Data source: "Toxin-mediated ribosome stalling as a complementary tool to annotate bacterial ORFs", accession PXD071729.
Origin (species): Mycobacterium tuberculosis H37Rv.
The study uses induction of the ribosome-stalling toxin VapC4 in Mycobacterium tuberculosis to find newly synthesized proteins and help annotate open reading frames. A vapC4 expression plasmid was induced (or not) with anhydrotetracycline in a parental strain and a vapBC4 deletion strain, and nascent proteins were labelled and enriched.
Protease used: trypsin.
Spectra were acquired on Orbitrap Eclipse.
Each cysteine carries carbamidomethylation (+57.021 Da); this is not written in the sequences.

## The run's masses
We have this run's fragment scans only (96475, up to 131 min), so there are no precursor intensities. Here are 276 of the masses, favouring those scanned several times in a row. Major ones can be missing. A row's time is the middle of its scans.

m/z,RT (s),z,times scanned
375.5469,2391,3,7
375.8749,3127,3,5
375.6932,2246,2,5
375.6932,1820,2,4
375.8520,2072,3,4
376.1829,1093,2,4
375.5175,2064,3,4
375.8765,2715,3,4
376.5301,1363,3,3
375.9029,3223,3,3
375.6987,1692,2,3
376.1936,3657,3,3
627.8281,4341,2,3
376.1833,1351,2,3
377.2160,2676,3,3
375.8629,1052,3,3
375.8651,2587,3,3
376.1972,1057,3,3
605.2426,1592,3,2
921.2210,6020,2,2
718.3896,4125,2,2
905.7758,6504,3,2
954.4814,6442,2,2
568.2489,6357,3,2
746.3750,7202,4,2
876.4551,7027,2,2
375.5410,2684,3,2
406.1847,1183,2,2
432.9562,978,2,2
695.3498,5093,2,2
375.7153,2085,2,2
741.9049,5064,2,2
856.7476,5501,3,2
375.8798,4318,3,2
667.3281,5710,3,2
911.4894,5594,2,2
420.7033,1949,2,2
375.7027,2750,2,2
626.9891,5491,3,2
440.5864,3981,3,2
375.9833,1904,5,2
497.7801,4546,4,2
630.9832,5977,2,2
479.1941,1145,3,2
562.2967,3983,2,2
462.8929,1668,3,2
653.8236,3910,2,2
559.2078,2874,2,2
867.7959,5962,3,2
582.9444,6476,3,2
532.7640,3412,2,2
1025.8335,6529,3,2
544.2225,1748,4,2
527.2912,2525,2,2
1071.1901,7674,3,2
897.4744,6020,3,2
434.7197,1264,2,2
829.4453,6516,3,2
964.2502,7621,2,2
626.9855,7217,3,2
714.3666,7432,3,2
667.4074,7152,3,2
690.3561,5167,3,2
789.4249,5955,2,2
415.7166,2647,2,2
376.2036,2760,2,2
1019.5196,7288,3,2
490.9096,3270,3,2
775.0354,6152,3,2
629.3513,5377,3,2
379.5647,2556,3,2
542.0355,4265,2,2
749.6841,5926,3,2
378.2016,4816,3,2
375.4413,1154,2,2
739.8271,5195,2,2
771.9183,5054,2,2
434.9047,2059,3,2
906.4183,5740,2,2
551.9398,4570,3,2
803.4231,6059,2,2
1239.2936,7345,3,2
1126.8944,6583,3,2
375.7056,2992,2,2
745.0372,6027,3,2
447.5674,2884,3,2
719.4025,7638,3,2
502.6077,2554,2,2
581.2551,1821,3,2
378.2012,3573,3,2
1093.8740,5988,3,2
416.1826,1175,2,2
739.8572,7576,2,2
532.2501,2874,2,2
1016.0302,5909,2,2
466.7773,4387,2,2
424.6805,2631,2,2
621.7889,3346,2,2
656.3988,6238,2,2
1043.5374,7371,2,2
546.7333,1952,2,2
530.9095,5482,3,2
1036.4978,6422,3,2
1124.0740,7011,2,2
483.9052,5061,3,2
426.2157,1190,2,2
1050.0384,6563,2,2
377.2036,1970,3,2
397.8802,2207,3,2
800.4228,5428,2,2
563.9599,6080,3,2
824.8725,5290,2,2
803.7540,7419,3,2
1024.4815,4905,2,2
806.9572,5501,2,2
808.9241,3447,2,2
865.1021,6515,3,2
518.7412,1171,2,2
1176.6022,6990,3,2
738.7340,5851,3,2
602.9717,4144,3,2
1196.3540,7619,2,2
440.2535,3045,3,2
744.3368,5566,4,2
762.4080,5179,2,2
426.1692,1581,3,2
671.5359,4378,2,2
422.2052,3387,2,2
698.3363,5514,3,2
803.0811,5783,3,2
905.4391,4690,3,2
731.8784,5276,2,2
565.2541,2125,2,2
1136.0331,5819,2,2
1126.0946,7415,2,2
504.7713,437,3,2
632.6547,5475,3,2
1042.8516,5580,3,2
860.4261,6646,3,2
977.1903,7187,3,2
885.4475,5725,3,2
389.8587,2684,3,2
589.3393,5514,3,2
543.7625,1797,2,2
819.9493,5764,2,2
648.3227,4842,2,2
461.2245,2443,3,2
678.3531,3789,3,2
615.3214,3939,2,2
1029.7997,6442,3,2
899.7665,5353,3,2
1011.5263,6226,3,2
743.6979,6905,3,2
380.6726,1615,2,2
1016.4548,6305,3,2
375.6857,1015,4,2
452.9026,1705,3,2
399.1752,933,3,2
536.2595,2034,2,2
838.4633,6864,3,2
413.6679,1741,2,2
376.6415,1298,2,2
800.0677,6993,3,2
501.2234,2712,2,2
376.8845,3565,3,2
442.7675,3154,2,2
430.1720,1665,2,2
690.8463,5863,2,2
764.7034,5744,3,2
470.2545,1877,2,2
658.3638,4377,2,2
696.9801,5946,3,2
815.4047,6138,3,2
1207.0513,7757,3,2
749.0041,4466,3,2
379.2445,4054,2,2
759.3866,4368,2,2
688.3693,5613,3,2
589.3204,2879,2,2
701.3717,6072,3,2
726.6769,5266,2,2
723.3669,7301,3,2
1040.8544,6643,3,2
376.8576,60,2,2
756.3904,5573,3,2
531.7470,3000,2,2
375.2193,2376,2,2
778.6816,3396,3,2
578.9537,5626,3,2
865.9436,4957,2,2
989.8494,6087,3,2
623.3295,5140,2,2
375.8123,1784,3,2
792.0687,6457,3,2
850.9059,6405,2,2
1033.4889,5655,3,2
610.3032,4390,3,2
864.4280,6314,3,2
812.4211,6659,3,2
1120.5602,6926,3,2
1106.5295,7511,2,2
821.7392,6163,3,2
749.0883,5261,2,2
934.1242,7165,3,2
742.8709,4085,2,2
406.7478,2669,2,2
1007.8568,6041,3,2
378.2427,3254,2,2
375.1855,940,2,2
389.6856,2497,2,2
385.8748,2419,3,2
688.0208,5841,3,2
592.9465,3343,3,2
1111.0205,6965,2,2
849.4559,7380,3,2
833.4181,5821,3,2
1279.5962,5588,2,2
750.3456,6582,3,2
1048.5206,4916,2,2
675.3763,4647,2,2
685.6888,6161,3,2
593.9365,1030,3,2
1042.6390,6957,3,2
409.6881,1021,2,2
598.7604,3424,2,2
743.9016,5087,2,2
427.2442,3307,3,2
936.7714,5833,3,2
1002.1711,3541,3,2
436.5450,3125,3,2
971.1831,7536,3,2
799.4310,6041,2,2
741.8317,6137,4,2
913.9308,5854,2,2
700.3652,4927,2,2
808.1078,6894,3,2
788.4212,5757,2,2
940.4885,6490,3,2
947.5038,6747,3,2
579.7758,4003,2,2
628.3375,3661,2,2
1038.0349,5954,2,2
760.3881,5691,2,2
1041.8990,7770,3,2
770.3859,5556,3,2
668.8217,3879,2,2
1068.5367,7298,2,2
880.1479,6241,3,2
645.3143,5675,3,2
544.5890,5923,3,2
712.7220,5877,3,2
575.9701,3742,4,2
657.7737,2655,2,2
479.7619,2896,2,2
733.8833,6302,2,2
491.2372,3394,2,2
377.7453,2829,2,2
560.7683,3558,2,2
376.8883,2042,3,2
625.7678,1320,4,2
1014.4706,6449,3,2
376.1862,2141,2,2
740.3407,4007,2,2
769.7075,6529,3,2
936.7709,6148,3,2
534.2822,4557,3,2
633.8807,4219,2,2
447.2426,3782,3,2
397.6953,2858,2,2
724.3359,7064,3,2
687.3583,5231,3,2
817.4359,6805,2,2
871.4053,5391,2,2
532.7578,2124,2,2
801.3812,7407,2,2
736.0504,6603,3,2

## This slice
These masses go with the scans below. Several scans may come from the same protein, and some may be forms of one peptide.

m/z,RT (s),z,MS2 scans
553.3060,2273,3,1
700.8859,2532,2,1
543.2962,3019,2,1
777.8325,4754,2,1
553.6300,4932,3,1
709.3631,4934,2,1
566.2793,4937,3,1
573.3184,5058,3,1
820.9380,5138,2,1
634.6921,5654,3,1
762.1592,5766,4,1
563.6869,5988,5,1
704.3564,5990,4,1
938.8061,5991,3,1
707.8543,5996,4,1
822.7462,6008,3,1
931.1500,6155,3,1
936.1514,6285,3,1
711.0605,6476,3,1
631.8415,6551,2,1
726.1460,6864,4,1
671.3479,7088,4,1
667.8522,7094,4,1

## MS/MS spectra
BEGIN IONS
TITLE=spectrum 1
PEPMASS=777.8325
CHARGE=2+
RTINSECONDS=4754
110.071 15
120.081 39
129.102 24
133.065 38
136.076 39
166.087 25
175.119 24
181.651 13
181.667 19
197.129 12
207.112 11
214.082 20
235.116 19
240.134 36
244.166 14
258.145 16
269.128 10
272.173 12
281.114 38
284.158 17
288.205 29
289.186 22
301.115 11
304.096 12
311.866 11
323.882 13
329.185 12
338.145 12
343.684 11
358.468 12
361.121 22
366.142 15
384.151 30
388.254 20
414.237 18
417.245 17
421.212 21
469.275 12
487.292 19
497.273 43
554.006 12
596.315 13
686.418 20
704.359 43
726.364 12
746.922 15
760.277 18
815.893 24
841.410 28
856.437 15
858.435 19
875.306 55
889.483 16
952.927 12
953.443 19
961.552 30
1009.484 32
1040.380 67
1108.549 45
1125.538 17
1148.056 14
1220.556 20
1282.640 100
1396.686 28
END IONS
Peak assignments: 166.09 [y1], 281.11 [y2], 1040.38 [y11], 258.15 [b2], 329.19 [b3], 240.13 [b2-H2O], 497.27 [b5-H2O], 120.08 [immonium F]
Assignment: EKASVPGGGDMGGMDF
Match probability: 90%
Lower-ranked matches: none close
Protein: Chaperonin GroEL 2 (groEL2, P9WPE7)
Further peaks fit a co-eluting peptide: ASSGSSGNVAYLLCNPHNPTGSVHTADELR (4+), giving 175.12 [y1], 288.21 [y2], 417.25 [y3], 704.36 [y6], 841.41 [y7], 1282.64 [y12], 1396.69 [y13]

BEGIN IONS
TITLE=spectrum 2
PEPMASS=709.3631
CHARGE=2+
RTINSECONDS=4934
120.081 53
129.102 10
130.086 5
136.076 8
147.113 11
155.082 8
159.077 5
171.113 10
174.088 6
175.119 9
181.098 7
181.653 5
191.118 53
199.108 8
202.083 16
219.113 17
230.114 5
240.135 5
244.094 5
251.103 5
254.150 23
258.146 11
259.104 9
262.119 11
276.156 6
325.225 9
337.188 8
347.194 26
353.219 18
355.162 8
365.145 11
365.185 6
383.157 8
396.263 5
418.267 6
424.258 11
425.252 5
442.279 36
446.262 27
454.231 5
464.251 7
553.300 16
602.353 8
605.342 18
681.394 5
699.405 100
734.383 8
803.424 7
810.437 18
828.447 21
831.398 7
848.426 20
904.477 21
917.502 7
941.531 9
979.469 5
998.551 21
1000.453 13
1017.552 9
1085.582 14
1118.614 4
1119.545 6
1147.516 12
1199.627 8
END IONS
Peak assignments: 147.11 [y1], 276.16 [y2], 347.19 [y3], 446.26 [y4], 602.35 [y6], 699.41 [y7], 828.45 [y8], 941.53 [y9], 998.55 [y10], 1085.58 [y11], 1199.63 [y12], 219.11 [b2], 129.10 [y1-H2O], 130.09 [y1-NH3], 258.15 [y2-H2O], 681.39 [y7-H2O], 810.44 [y8-H2O], 191.12 [a2], 155.08 [internal-PG], 171.11 [internal-GL], 174.09 [internal-NS-CO], 202.08 [internal-NS], 254.15 [internal-PGV], 259.10 [internal-NSG], 262.12 [internal-FN], 353.22 [internal-PGVV], 424.26 [internal-PGVVA], 553.30 [internal-PGVVAE], 120.08 [immonium F]
Assignment: AFNSGLEPGVVAEK
Match probability: 90%
Lower-ranked matches: none close
Protein: Chaperonin GroEL 2 (groEL2, P9WPE7)

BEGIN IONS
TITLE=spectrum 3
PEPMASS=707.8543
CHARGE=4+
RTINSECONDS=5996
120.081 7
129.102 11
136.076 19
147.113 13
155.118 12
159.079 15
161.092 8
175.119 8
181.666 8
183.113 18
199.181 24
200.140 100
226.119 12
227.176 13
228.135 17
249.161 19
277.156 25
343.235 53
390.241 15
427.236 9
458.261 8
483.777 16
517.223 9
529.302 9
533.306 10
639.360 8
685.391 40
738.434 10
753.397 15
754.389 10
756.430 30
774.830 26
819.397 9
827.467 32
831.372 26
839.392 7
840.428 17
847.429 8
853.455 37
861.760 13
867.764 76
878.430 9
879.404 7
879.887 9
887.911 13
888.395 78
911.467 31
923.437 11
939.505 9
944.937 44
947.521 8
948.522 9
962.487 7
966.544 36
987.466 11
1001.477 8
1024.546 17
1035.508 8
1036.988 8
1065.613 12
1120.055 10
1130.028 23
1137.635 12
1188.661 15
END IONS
Peak assignments: 147.11 [y1], 343.24 [y3], 458.26 [y4], 529.30 [y5], 685.39 [y7], 756.43 [y8], 827.47 [y9], 878.43 [y17^2], 1120.06 [y22^2], 867.76 [y26^3], 228.14 [b2], 888.40 [b17^2], 944.94 [b18^2], 1001.48 [b19^2], 1036.99 [b20^2], 129.10 [y1-H2O], 819.40 [y16-NH3^2], 879.89 [b17-NH3^2], 200.14 [a2], 199.18 [internal-LL-CO], 226.12 [internal-PAG], 227.18 [internal-LL], 136.08 [immonium Y]
Assignment: NLPAGHGLNAQTGVYEDLLAAGVADPVK + a calcium ion in place of two protons (+37.947 Da) (site open)
Match probability: 40%
Lower-ranked matches: none close
Protein: Chaperonin GroEL 2 (groEL2, P9WPE7), if the peptide is right

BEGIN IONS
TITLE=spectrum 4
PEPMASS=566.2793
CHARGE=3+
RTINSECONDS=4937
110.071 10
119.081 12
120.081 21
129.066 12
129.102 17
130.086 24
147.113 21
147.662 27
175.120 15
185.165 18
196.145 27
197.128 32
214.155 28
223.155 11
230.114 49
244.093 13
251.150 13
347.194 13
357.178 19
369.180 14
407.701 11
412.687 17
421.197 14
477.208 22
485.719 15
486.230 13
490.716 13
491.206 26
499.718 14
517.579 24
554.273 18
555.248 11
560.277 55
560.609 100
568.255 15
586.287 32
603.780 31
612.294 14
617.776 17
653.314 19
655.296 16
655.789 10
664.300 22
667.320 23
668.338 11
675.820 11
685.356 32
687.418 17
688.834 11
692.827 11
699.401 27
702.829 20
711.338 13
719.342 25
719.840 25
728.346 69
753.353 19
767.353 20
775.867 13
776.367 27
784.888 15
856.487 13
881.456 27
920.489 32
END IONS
Peak assignments: 147.11 [y1], 347.19 [y3], 699.40 [y7], 692.83 [y13^2], 728.35 [y14^2], 784.89 [y15^2], 129.10 [y1-H2O], 130.09 [y1-NH3], 719.34 [y14-H2O^2], 719.84 [y14-NH3^2], 776.37 [y15-NH3^2], 214.16 [a2], 560.28 [prec-H2O^3], 560.61 [prec-NH3^3], 120.08 [immonium F]
Assignment: QIAFNSGLEPGVVAEK, carrying a calcium ion in place of two protons (+37.947 Da) at an undetermined site
Match probability: 40%
Lower-ranked matches: none close
Protein: Chaperonin GroEL 2 (groEL2, P9WPE7), if the peptide is right

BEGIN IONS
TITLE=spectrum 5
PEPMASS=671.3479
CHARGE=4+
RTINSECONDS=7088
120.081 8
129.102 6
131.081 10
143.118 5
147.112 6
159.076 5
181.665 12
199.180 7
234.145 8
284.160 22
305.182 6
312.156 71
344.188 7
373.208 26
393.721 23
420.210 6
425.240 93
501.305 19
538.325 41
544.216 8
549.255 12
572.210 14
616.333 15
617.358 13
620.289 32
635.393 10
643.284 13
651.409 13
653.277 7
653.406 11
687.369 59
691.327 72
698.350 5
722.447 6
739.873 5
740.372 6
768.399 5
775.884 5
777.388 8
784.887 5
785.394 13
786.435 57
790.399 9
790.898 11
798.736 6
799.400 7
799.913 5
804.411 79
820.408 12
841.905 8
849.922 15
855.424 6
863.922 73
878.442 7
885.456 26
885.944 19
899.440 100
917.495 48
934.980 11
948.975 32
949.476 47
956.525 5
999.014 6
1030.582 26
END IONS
Peak assignments: 147.11 [y1], 373.21 [y3], 501.31 [y4], 616.33 [y5], 687.37 [y6], 344.19 [y6^2], 786.44 [y7], 393.72 [y7^2], 956.53 [y9], 849.92 [y15^2], 878.44 [y16^2], 804.41 [y23^3], 159.08 [b2], 129.10 [y1-H2O], 784.89 [y14-NH3^2], 131.08 [a2], 120.08 [immonium F]
Assignment: SALQNAASIAGLFLTTEAVVADKPEK, carrying a calcium ion in place of two protons (+37.947 Da) at an undetermined site
Match probability: 40%
Lower-ranked matches: none close
Protein: Chaperonin GroEL 2 (groEL2, P9WPE7), if the peptide is right

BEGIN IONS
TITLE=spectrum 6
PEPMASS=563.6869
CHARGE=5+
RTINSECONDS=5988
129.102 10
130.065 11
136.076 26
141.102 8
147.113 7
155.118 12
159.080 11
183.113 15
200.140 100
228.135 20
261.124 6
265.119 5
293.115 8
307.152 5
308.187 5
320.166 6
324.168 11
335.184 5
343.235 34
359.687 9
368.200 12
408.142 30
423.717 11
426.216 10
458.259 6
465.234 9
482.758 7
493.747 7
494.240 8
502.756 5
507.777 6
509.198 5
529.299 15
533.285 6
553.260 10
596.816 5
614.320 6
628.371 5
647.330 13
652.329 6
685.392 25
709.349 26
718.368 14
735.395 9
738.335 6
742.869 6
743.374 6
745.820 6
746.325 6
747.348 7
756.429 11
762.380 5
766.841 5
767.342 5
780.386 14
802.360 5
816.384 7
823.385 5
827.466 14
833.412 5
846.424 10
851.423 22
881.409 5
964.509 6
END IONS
Peak assignments: none made
Assignment: unassigned

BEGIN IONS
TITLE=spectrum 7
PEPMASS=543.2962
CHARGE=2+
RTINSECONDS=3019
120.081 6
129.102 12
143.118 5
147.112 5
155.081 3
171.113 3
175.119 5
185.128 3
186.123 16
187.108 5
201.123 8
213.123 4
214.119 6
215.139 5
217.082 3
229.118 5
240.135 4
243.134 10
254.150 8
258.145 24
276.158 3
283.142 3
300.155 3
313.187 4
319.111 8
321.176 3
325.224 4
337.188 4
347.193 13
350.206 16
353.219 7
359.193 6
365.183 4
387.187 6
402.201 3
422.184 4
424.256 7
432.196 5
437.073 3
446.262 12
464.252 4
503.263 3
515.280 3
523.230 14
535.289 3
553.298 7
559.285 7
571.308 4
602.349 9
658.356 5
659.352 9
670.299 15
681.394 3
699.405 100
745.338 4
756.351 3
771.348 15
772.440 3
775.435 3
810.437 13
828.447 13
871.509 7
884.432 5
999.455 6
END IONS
Against scan 2, the neutral mass is about 332.13 Da lighter. Shared peaks include scan 2's y1, y2, y3, y4, y6, y7 and y8.
Peak assignments: 147.11 [y1], 276.16 [y2], 347.19 [y3], 446.26 [y4], 602.35 [y6], 699.41 [y7], 350.21 [y7^2], 828.45 [y8], 258.15 [b3], 387.19 [b4], 810.44 [b9], 129.10 [y1-H2O], 681.39 [y7-H2O], 240.14 [b3-H2O], 359.19 [a4], 143.12 [internal-GL-CO], 155.08 [internal-PG], 171.11 [internal-GL], 215.14 [internal-LE-CO], 243.13 [internal-LE], 254.15 [internal-PGV], 300.16 [internal-GLE], 353.22 [internal-PGVV], 424.26 [internal-PGVVA], 553.30 [internal-PGVVAE]
Assignment: SGLEPGVVAEK
Match probability: 99%
Lower-ranked matches: none close
Protein: Chaperonin GroEL 2 (groEL2, P9WPE7)

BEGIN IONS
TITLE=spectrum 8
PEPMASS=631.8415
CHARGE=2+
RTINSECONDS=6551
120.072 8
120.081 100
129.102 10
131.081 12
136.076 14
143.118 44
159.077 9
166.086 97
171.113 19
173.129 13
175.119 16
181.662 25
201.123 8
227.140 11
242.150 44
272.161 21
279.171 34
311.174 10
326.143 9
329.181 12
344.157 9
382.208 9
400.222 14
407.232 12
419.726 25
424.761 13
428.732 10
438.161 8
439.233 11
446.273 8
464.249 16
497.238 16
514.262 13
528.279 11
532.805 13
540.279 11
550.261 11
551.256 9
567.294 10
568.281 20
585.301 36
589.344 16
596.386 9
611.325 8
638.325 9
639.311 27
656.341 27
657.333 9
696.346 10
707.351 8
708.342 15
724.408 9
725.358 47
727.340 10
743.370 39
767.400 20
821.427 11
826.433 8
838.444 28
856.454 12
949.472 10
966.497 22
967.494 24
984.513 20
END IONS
Peak assignments: 166.09 [y1], 279.17 [y2], 407.23 [y4], 159.08 [b2], 272.16 [b3], 400.22 [b4], 514.26 [b5], 585.30 [b6], 656.34 [b7], 743.37 [b8], 856.45 [b9], 984.51 [b11], 382.21 [b4-H2O], 497.24 [b5-NH3], 567.29 [b6-H2O], 638.33 [b7-H2O], 639.31 [b7-NH3], 725.36 [b8-H2O], 838.44 [b9-H2O], 966.50 [b11-H2O], 967.49 [b11-NH3], 131.08 [a2], 143.12 [internal-GL-CO], 171.11 [internal-GL], 173.13 [internal-SI-CO], 201.12 [internal-SI], 242.15 [internal-LQ], 329.18 [internal-SIAG], 344.16 [internal-NAAS], 120.08 [immonium F]
Assignment: SALQNAASIAGLF
Match probability: 99%
Lower-ranked matches: none close
Protein: Chaperonin GroEL 2 (groEL2, P9WPE7)

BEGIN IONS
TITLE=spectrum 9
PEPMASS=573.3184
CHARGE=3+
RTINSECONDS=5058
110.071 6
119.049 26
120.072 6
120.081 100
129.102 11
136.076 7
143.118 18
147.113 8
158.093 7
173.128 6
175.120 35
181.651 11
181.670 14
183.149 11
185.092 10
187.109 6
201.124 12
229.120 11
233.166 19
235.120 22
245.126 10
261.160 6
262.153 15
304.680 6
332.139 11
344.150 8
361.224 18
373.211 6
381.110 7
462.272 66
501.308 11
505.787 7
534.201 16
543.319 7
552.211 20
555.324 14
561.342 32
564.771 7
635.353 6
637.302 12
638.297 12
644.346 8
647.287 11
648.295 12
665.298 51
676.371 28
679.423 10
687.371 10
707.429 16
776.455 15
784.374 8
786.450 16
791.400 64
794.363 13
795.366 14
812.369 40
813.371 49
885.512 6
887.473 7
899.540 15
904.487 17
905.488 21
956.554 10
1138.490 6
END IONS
Peak assignments: 147.11 [y1], 373.21 [y3], 187.11 [y3^2], 501.31 [y4], 687.37 [y6], 786.45 [y7], 885.51 [y8], 956.55 [y9], 644.35 [y12^2], 129.10 [y1-H2O], 635.35 [y12-H2O^2], 143.12 [a2], 120.08 [immonium F]
Assignment: GLFLTTEAVVADKPEK
Match probability: 90%
Lower-ranked matches: none close
Protein: Chaperonin GroEL 2 (groEL2, P9WPE7)

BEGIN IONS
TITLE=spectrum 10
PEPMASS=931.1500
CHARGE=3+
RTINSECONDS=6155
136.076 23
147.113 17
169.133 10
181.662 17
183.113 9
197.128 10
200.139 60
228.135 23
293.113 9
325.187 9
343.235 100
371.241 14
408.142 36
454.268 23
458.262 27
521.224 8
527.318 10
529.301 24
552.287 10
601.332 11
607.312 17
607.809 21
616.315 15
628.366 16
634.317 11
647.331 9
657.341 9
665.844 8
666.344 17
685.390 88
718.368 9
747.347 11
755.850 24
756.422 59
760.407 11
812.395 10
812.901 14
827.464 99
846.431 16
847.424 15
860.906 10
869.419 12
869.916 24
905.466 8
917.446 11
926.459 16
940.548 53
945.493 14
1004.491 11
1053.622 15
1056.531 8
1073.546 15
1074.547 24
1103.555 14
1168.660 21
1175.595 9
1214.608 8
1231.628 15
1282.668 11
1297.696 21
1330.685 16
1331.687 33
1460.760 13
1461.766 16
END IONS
Peak assignments: 147.11 [y1], 343.24 [y3], 458.26 [y4], 529.30 [y5], 628.37 [y6], 685.39 [y7], 756.42 [y8], 827.46 [y9], 940.55 [y10], 1053.62 [y11], 527.32 [y11^2], 1168.66 [y12], 1297.70 [y13], 1460.76 [y14], 228.14 [b2], 325.19 [b3], 647.33 [b7], 760.41 [b8], 945.49 [b10], 1073.55 [b11], 1231.63 [b13], 616.32 [b13^2], 1330.69 [b14], 665.84 [b14^2], 869.42 [b17^2], 1056.53 [b11-NH3], 1214.61 [b13-NH3], 607.31 [b13-H2O^2], 607.81 [b13-NH3^2], 657.34 [b14-NH3^2], 860.91 [b17-NH3^2], 917.45 [b18-NH3^2], 200.14 [a2], 169.13 [internal-PV-CO], 197.13 [internal-PV], 293.11 [internal-YE], 408.14 [internal-YED], 521.22 [internal-YEDL], 136.08 [immonium Y], 666.34 [b14^2 iso1], 869.92 [b17^2 iso1], 1074.55 [b11 iso1], 1331.69 [b14 iso1], 1461.77 [y14 iso1]
Assignment: NLPAGHGLNAQTGVYEDLLAAGVADPVK selected as M+1
Match probability: 65%
Lower-ranked matches: NLPAGHGLNAQ(deam)TGVYEDLLAAGVADPVK - 10%
Either deamidation, or the instrument picked a heavier isotope.
Protein: Chaperonin GroEL 2 (groEL2, P9WPE7), if the peptide is right

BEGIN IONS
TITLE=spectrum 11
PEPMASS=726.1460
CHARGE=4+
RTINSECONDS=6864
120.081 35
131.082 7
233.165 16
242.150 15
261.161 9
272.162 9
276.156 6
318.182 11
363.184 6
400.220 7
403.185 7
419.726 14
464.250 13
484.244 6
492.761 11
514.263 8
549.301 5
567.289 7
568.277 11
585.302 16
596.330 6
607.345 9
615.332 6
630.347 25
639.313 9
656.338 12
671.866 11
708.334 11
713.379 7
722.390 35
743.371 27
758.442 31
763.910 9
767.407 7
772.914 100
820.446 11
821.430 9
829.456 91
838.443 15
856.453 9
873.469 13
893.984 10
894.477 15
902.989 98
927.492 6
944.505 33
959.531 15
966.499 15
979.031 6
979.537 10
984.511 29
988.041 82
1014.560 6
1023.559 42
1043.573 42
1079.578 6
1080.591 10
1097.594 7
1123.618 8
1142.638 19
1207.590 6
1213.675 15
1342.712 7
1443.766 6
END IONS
Compared with scan 8, the neutral mass is about 1638.89 Da heavier. Recurring here: scan 8's b3, b4, b5, b6, b7, b8, b9 and b11.
Peak assignments: 276.16 [y2], 630.35 [y5], 758.44 [y6], 873.47 [y7], 944.51 [y8], 1043.57 [y9], 1142.64 [y10], 1213.68 [y11], 607.35 [y11^2], 1342.71 [y12], 671.87 [y12^2], 1443.77 [y13], 722.39 [y13^2], 772.91 [y14^2], 829.46 [y15^2], 902.99 [y16^2], 959.53 [y17^2], 988.04 [y18^2], 1023.56 [y19^2], 1123.62 [y21^2], 272.16 [b3], 400.22 [b4], 514.26 [b5], 585.30 [b6], 656.34 [b7], 743.37 [b8], 856.45 [b9], 927.49 [b10], 984.51 [b11], 1097.59 [b12], 713.38 [y13-H2O^2], 763.91 [y14-H2O^2], 820.45 [y15-H2O^2], 893.98 [y16-H2O^2], 894.48 [y16-NH3^2], 979.03 [y18-H2O^2], 979.54 [y18-NH3^2], 1014.56 [y19-H2O^2], 567.29 [b6-H2O], 568.28 [b6-NH3], 639.31 [b7-NH3], 838.44 [b9-H2O], 966.50 [b11-H2O], 1079.58 [b12-H2O], 131.08 [a2], 233.17 [internal-LF-CO], 242.15 [internal-LQ], 261.16 [internal-LF], 318.18 [internal-GLF], 403.19 [internal-TTEA], 484.24 [internal-PEKE], 120.08 [immonium F]
Assignment: SALQNAASIAGLFLTTEAVVADKPEKEK
Match probability: 99%
Lower-ranked matches: none close
Protein: Chaperonin GroEL 2 (groEL2, P9WPE7)

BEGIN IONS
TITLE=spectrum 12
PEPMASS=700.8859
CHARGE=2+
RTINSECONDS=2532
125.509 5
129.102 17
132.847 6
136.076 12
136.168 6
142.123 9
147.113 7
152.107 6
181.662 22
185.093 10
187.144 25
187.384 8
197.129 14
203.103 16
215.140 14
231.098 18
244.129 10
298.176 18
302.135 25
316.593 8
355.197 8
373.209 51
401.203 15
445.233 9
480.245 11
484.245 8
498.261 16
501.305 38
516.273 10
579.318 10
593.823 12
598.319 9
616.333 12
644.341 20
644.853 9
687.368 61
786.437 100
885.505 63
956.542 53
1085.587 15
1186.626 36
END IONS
Compared with scan 9, this peptide measures about 317.18 Da lighter. Recurring here: that scan's y1, y3, y4, y6, y7, y8, y9 and y12^2.
Peak assignments: 147.11 [y1], 373.21 [y3], 501.31 [y4], 616.33 [y5], 687.37 [y6], 786.44 [y7], 885.51 [y8], 956.54 [y9], 1085.59 [y10], 1186.63 [y11], 593.82 [y11^2], 644.34 [y12^2], 215.14 [b2], 445.23 [b4], 516.27 [b5], 129.10 [y1-H2O], 355.20 [y3-H2O], 598.32 [y5-H2O], 197.13 [b2-H2O], 298.18 [b3-H2O], 498.26 [b5-H2O], 187.14 [a2], 185.09 [internal-TT-H2O], 203.10 [internal-TT], 231.10 [internal-TE], 244.13 [internal-DK], 302.14 [internal-TEA], 401.20 [internal-TEAV]
Assignment: LTTEAVVADKPEK
Match probability: 99%
Lower-ranked matches: none close
Protein: Chaperonin GroEL 2 (groEL2, P9WPE7)

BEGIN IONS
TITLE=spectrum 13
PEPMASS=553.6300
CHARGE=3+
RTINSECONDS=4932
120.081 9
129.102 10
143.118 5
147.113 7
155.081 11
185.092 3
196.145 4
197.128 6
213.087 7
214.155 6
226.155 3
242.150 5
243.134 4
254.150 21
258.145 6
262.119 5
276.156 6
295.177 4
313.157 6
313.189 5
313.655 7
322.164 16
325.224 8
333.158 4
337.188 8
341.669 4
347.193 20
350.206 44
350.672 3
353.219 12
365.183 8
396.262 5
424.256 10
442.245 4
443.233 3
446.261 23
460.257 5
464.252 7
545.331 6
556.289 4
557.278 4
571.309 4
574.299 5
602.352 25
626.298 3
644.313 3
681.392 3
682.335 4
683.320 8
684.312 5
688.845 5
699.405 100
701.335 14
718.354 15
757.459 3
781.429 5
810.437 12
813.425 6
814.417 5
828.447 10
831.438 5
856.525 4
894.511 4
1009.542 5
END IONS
Against scan 2, the neutral mass is about 241.16 Da heavier. Recurring here: scan 2's y1, y2, y3, y4, y6, y7 and y8.
Peak assignments: 147.11 [y1], 276.16 [y2], 347.19 [y3], 446.26 [y4], 545.33 [y5], 602.35 [y6], 699.41 [y7], 350.21 [y7^2], 828.45 [y8], 242.15 [b2], 313.19 [b3], 460.26 [b4], 574.30 [b5], 718.35 [b7], 831.44 [b8], 129.10 [y1-H2O], 258.15 [y2-H2O], 681.39 [y7-H2O], 810.44 [y8-H2O], 295.18 [b3-H2O], 442.25 [b4-H2O], 443.23 [b4-NH3], 556.29 [b5-H2O], 557.28 [b5-NH3], 813.43 [b8-H2O], 814.42 [b8-NH3], 214.16 [a2], 155.08 [internal-PG], 243.13 [internal-LE], 254.15 [internal-PGV], 262.12 [internal-FN], 333.16 [internal-AFN], 353.22 [internal-PGVV], 424.26 [internal-PGVVA], 120.08 [immonium F]
Assignment: QIAFNSGLEPGVVAEK
Match probability: 99%
Lower-ranked matches: none close
Protein: Chaperonin GroEL 2 (groEL2, P9WPE7)

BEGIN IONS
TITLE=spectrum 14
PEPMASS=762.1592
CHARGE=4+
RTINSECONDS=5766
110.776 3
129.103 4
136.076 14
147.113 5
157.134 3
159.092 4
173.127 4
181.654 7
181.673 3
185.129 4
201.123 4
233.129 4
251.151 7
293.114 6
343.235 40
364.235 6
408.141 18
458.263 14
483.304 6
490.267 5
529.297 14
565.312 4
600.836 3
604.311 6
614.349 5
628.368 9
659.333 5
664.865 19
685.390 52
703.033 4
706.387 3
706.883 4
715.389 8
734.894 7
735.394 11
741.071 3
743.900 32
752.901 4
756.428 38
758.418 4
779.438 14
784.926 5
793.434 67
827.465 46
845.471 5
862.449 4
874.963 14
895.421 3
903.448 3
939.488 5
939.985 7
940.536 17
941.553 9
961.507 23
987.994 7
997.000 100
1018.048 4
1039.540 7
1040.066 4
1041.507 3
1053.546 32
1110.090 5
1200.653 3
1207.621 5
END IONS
Peak assignments: 147.11 [y1], 343.24 [y3], 458.26 [y4], 529.30 [y5], 628.37 [y6], 685.39 [y7], 756.43 [y8], 827.47 [y9], 483.30 [b4], 845.47 [b8], 565.31 [b11^2], 1200.65 [b12], 600.84 [b12^2], 664.87 [b13^2], 715.39 [b14^2], 743.90 [b15^2], 793.43 [b16^2], 874.96 [b17^2], 939.49 [b18^2], 997.00 [b19^2], 1053.55 [b20^2], 1110.09 [b21^2], 129.10 [y1-H2O], 706.39 [b14-H2O^2], 734.89 [b15-H2O^2], 784.93 [b16-NH3^2], 987.99 [b19-H2O^2], 157.13 [internal-LA-CO], 185.13 [internal-LA], 293.11 [internal-YE], 408.14 [internal-YED], 136.08 [immonium Y], 706.88 [b14-H2O^2 iso1], 735.39 [b15-H2O^2 iso1], 939.99 [b18^2 iso1]
Assignment: VRNLPAGHGLNAQTGVYEDLLAAGVADPVK
Match probability: 99%
Lower-ranked matches: none close
Protein: Chaperonin GroEL 2 (groEL2, P9WPE7)

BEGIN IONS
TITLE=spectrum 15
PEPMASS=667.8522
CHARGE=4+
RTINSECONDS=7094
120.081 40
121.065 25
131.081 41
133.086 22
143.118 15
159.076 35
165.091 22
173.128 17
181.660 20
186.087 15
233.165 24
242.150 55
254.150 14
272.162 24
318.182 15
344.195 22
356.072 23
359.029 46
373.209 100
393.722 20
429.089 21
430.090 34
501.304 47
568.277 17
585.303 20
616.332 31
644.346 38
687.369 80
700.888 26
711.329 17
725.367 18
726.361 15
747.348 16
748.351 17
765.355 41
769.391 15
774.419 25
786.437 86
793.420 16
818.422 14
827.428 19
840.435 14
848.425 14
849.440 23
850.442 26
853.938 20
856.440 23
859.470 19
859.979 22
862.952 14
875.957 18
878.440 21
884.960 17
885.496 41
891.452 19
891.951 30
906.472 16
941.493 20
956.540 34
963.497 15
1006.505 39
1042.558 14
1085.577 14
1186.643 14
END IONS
Peak assignments: none made
Assignment: unassigned

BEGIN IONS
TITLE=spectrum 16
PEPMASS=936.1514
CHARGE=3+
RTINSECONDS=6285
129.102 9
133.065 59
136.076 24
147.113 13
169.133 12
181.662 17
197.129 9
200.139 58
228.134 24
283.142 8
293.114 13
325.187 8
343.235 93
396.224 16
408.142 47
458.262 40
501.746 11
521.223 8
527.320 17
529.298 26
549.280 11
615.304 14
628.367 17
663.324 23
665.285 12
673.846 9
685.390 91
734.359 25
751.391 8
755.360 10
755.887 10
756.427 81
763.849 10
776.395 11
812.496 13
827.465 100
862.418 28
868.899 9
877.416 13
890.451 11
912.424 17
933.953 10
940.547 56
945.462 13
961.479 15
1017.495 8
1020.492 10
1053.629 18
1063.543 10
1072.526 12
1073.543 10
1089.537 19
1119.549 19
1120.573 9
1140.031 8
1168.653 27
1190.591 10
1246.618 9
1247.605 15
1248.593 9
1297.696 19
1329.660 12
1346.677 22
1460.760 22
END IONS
Relative to scan 14, this peptide measures about 239.18 Da lighter. Shared peaks include that scan's y1, y3, y4, y5, y6, y7, y8 and y9. Shifted by that mass, divided by the ion's charge: that scan's b12 to 961.48 (b10 here), b16^2 to 673.85 (b14^2 here), b19^2 to 877.42 (b17^2 here), b20^2 to 933.95 (b18^2 here).
Peak assignments: 147.11 [y1], 343.24 [y3], 458.26 [y4], 529.30 [y5], 628.37 [y6], 685.39 [y7], 756.43 [y8], 827.47 [y9], 940.55 [y10], 1053.63 [y11], 527.32 [y11^2], 1168.65 [y12], 1297.70 [y13], 1460.76 [y14], 228.13 [b2], 325.19 [b3], 396.22 [b4], 663.32 [b7], 776.40 [b8], 890.45 [b9], 961.48 [b10], 1089.54 [b11], 1190.59 [b12], 1247.61 [b13], 1346.68 [b14], 673.85 [b14^2], 877.42 [b17^2], 933.95 [b18^2], 129.10 [y1-H2O], 1072.53 [b11-NH3], 615.30 [b13-H2O^2], 1329.66 [b14-NH3], 868.90 [b17-NH3^2], 1017.50 [b20-NH3^2], 200.14 [a2], 169.13 [internal-PV-CO], 197.13 [internal-PV], 293.11 [internal-YE], 408.14 [internal-YED], 521.22 [internal-YEDL], 549.28 [internal-PAGH(ox)GL], 136.08 [immonium Y]
Assignment: NLPAGH(ox)GLNAQTGVYEDLLAAGVADPVK
Match probability: 70%
Lower-ranked matches: none close
Protein: Chaperonin GroEL 2 (groEL2, P9WPE7), if the peptide is right

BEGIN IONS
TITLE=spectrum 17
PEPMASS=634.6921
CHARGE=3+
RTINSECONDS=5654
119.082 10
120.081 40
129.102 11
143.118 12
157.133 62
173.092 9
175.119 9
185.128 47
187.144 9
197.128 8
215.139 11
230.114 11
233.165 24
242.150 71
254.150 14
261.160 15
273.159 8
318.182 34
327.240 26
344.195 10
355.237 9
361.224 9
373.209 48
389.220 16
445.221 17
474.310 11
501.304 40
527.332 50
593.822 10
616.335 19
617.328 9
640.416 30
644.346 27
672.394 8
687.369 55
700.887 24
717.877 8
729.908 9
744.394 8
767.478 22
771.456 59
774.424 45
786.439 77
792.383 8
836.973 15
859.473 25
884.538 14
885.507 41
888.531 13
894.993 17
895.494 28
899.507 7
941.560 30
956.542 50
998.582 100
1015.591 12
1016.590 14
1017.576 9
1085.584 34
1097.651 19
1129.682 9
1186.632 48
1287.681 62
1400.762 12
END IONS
Relative to scan 9, this peptide measures about 184.12 Da heavier. Shared peaks include that scan's y3, y4, y6, y7, y8, y9 and y12^2.
Peak assignments: 373.21 [y3], 501.30 [y4], 616.34 [y5], 687.37 [y6], 786.44 [y7], 885.51 [y8], 956.54 [y9], 1085.58 [y10], 1186.63 [y11], 593.82 [y11^2], 1287.68 [y12], 644.35 [y12^2], 1400.76 [y13], 700.89 [y13^2], 774.42 [y14^2], 859.47 [y16^2], 894.99 [y17^2], 185.13 [b2], 242.15 [b3], 355.24 [b4], 1017.58 [b10], 129.10 [y1-H2O], 157.13 [a2], 327.24 [a4], 187.14 [internal-LT-CO], 197.13 [internal-LT-H2O], 215.14 [internal-LT], 233.17 [internal-LF-CO], 261.16 [internal-LF], 318.18 [internal-GLF], 389.22 [internal-AGLF], 120.08 [immonium F], 895.49 [y17^2 iso1]
Assignment: IAGLFLTTEAVVADKPEK
Match probability: 99%
Lower-ranked matches: none close
Protein: Chaperonin GroEL 2 (groEL2, P9WPE7)

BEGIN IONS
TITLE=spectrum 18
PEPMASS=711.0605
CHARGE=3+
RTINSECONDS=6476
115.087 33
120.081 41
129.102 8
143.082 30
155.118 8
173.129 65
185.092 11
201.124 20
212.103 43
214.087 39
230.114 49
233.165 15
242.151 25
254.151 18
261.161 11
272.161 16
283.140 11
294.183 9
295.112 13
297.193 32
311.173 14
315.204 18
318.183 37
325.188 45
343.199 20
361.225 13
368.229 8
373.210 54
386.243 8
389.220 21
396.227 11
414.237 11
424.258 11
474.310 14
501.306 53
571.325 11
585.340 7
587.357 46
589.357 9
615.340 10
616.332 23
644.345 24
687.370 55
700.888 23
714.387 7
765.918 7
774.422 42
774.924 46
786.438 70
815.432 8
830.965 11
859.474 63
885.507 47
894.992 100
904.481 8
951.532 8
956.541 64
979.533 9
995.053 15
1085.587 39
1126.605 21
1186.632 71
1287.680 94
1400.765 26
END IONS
Compared with scan 17, the neutral mass is about 229.11 Da heavier. The peaks in common include scan 17's y11, y12, y12^2, y13, y13^2, y14^2, y16^2 and y17^2. Moved by the same mass: scan 17's b2 to 414.24 (b5 here).
Peak assignments: 373.21 [y3], 501.31 [y4], 616.33 [y5], 687.37 [y6], 786.44 [y7], 885.51 [y8], 956.54 [y9], 1085.59 [y10], 1186.63 [y11], 1287.68 [y12], 644.35 [y12^2], 1400.77 [y13], 700.89 [y13^2], 774.42 [y14^2], 830.97 [y15^2], 859.47 [y16^2], 894.99 [y17^2], 951.53 [y18^2], 995.05 [y19^2], 143.08 [b2], 230.11 [b3], 343.20 [b4], 414.24 [b5], 129.10 [y1-H2O], 242.15 [y4-H2O^2], 212.10 [b3-H2O], 325.19 [b4-H2O], 396.23 [b5-H2O], 115.09 [a2], 315.20 [a4], 386.24 [a5], 173.13 [internal-SI-CO], 201.12 [internal-SI], 233.17 [internal-LF-CO], 254.15 [internal-ASI-H2O], 261.16 [internal-LF], 272.16 [internal-ASI], 318.18 [internal-GLF], 389.22 [internal-AGLF], 120.08 [immonium F], 774.92 [y14^2 iso1]
Assignment: AASIAGLFLTTEAVVADKPEK
Match probability: 99%
Lower-ranked matches: none close
Protein: Chaperonin GroEL 2 (groEL2, P9WPE7)

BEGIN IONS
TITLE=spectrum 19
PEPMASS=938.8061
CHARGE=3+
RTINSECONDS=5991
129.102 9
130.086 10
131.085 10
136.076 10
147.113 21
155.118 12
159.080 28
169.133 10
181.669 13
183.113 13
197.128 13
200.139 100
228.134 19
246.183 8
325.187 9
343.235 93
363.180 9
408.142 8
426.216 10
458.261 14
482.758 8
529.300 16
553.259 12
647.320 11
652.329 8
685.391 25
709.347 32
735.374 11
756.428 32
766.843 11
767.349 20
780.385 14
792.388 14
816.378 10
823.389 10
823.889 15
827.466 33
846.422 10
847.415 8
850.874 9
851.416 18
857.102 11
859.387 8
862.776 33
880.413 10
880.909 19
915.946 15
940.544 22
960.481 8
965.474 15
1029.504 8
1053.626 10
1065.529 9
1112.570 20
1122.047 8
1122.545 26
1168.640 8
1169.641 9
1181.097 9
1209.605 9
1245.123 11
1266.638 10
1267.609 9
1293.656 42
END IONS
Against scan 14, this peptide measures about 231.21 Da lighter. Recurring here: that scan's y1, y3, y4, y5, y7, y8 and y9. Shifted by that mass, divided by the ion's charge: that scan's b18^2 to 823.89 (b16^2 here).
Peak assignments: 147.11 [y1], 246.18 [y2], 343.24 [y3], 458.26 [y4], 529.30 [y5], 685.39 [y7], 756.43 [y8], 827.47 [y9], 940.54 [y10], 1053.63 [y11], 1168.64 [y12], 792.39 [y15^2], 228.13 [b2], 325.19 [b3], 647.32 [b7], 823.89 [b16^2], 1065.53 [b21^2], 129.10 [y1-H2O], 130.09 [y1-NH3], 652.33 [y13-H2O^2], 200.14 [a2], 169.13 [internal-PV-CO], 197.13 [internal-PV], 363.18 [internal-PAGH], 136.08 [immonium Y], 1169.64 [y12 iso1]
Assignment: NLPAGHGLNAQTGVYEDLLAAGVADPVK with an aluminium ion in place of three protons (+23.958 Da); the site is not settled
Match probability: 90%
Lower-ranked matches: none close
Protein: Chaperonin GroEL 2 (groEL2, P9WPE7)

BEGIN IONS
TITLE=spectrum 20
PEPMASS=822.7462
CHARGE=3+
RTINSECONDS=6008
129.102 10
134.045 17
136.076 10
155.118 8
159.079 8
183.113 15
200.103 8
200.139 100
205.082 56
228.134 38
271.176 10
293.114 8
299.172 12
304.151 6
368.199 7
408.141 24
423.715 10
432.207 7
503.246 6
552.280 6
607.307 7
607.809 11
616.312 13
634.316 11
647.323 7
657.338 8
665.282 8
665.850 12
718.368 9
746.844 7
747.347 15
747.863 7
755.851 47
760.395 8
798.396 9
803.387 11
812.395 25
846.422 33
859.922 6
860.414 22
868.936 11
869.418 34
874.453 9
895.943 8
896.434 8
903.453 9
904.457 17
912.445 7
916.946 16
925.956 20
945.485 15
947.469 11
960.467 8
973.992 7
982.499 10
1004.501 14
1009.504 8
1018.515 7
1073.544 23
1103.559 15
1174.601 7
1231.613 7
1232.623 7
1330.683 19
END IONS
Peak assignments: 134.05 [y1], 205.08 [y2], 304.15 [y3], 432.21 [y5], 503.25 [y6], 228.13 [b2], 647.32 [b7], 874.45 [b9], 945.49 [b10], 1073.54 [b11], 1174.60 [b12], 1231.61 [b13], 616.31 [b13^2], 1330.68 [b14], 665.85 [b14^2], 869.42 [b17^2], 925.96 [b18^2], 982.50 [b19^2], 607.31 [b13-H2O^2], 657.34 [b14-NH3^2], 803.39 [b16-NH3^2], 860.41 [b17-H2O^2], 916.95 [b18-H2O^2], 973.99 [b19-NH3^2], 1009.50 [b20-NH3^2], 200.14 [a2], 200.10 [internal-AQ], 293.11 [internal-YE], 299.17 [internal-LNA], 408.14 [internal-YED], 136.08 [immonium Y], 607.81 [b13-H2O^2 iso1], 1232.62 [b13 iso1]
Assignment: NLPAGHGLNAQTGVYEDLLAAGVAD
Match probability: 99%
Lower-ranked matches: none close
Protein: Chaperonin GroEL 2 (groEL2, P9WPE7)

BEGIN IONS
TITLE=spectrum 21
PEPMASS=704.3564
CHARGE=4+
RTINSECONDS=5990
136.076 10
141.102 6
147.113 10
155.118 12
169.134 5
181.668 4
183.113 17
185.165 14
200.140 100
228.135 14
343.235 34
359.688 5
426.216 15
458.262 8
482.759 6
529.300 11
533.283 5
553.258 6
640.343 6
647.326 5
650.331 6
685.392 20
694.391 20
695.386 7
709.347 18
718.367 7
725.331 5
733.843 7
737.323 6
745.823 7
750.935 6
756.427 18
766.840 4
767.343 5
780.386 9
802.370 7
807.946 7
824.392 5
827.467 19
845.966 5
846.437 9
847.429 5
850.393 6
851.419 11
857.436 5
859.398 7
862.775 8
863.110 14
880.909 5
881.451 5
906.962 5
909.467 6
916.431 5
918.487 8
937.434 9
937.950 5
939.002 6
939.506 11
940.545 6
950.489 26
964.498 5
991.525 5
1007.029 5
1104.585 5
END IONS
Peak assignments: 147.11 [y1], 343.24 [y3], 553.26 [y5], 709.35 [y7], 780.39 [y8], 851.42 [y9], 426.22 [y9^2], 964.50 [y10], 482.76 [y10^2], 863.11 [y26^3], 228.14 [b2], 647.33 [b7], 857.44 [b9-NH3], 200.14 [a2], 533.28 [internal-PAGHGL], 136.08 [immonium Y]
Assignment: NLPAGHGLNAQTGVYEDLLAAGVADPVK with an aluminium ion in place of three protons (+23.958 Da); the site is not settled
Match probability: 40%
Lower-ranked matches: none close
Protein: Chaperonin GroEL 2 (groEL2, P9WPE7), if the peptide is right

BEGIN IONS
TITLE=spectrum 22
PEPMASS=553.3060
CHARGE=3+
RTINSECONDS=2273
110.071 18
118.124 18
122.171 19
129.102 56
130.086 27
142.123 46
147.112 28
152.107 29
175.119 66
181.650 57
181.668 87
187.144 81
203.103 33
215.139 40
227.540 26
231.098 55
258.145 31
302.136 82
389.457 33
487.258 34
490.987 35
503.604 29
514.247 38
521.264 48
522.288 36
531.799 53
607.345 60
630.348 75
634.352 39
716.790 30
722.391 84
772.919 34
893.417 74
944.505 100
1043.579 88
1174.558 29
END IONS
Relative to scan 12, the neutral mass is about 257.14 Da heavier. Recurring here: that scan's b2 and y1. Shifted by that mass, divided by the ion's charge: that scan's y3 to 630.35 (y5 here), y6 to 944.51 (y8 here), y7 to 1043.58 (y9 here), y11^2 to 722.39 (y13^2 here), y12^2 to 772.92 (y14^2 here).
Peak assignments: 147.11 [y1], 630.35 [y5], 944.51 [y8], 1043.58 [y9], 522.29 [y9^2], 607.35 [y11^2], 722.39 [y13^2], 772.92 [y14^2], 215.14 [b2], 129.10 [y1-H2O], 130.09 [y1-NH3], 258.15 [y2-H2O], 187.14 [a2], 302.14 [internal-TEA]
Assignment: LTTEAVVADKPEKEK
Match probability: 99%
Lower-ranked matches: none close
Protein: Chaperonin GroEL 2 (groEL2, P9WPE7)

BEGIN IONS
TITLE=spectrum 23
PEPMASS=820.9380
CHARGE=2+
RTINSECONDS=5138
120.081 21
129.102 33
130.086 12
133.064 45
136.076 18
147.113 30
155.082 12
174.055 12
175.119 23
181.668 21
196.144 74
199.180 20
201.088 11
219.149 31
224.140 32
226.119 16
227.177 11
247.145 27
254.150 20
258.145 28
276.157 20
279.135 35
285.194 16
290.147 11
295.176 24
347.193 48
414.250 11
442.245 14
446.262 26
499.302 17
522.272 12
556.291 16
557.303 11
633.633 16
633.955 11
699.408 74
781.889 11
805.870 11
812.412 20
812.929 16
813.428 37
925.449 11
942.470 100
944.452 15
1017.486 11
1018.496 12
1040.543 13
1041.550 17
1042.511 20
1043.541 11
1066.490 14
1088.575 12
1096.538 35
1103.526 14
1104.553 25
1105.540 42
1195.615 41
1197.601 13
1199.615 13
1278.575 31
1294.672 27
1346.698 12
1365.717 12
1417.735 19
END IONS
Peak assignments: none made
Assignment: unknown

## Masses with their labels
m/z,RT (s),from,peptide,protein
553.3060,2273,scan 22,LTTEAVVADKPEKEK,groEL2
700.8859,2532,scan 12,LTTEAVVADKPEK,groEL2
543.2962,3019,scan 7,SGLEPGVVAEK,groEL2
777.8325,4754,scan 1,EKASVPGGGDMGGMDF,groEL2
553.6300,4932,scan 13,QIAFNSGLEPGVVAEK,groEL2
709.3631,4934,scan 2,AFNSGLEPGVVAEK,groEL2
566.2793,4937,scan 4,QIAFNSGLEPGVVAEK + a calcium ion in place of two protons (+37.947 Da) (site open) (only a guess),"groEL2, if the peptide is right"
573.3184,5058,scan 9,GLFLTTEAVVADKPEK,groEL2
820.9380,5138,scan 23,unassigned,-
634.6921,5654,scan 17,IAGLFLTTEAVVADKPEK,groEL2
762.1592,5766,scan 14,VRNLPAGHGLNAQTGVYEDLLAAGVADPVK,groEL2
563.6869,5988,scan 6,unassigned,-
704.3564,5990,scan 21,"NLPAGHGLNAQTGVYEDLLAAGVADPVK plus an aluminium ion in place of three protons (+23.958 Da), site not determined (only a guess)","groEL2, if the peptide is right"
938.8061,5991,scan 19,"NLPAGHGLNAQTGVYEDLLAAGVADPVK, carrying an aluminium ion in place of three protons (+23.958 Da) at an undetermined site",groEL2
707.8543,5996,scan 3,NLPAGHGLNAQTGVYEDLLAAGVADPVK with a calcium ion in place of two protons (+37.947 Da) (unlocalised) (only a guess),"groEL2, if the peptide is right"
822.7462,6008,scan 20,NLPAGHGLNAQTGVYEDLLAAGVAD,groEL2
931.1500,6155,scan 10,NLPAGHGLNAQTGVYEDLLAAGVADPVK selected as M+1 (uncertain),"groEL2, if the peptide is right"
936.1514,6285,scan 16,NLPAGH(ox)GLNAQTGVYEDLLAAGVADPVK (uncertain),"groEL2, if the peptide is right"
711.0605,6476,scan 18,AASIAGLFLTTEAVVADKPEK,groEL2
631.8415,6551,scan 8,SALQNAASIAGLF,groEL2
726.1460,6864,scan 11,SALQNAASIAGLFLTTEAVVADKPEKEK,groEL2
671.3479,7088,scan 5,SALQNAASIAGLFLTTEAVVADKPEK with a calcium ion in place of two protons (+37.947 Da); the site is not settled (only a guess),"groEL2, if the peptide is right"
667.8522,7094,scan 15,unassigned,-

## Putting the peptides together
- Scans 1, 2, 7, 8, 9, 11, 12, 13, 14, 17, 18, 19, 20 and 22: 14 peptides of Chaperonin GroEL 2 (groEL2, P9WPE7). These scans cover residues 450-495 and 499-540 of its 540 residues. Scans 3, 4, 5, 10, 16 and 21 may belong here too.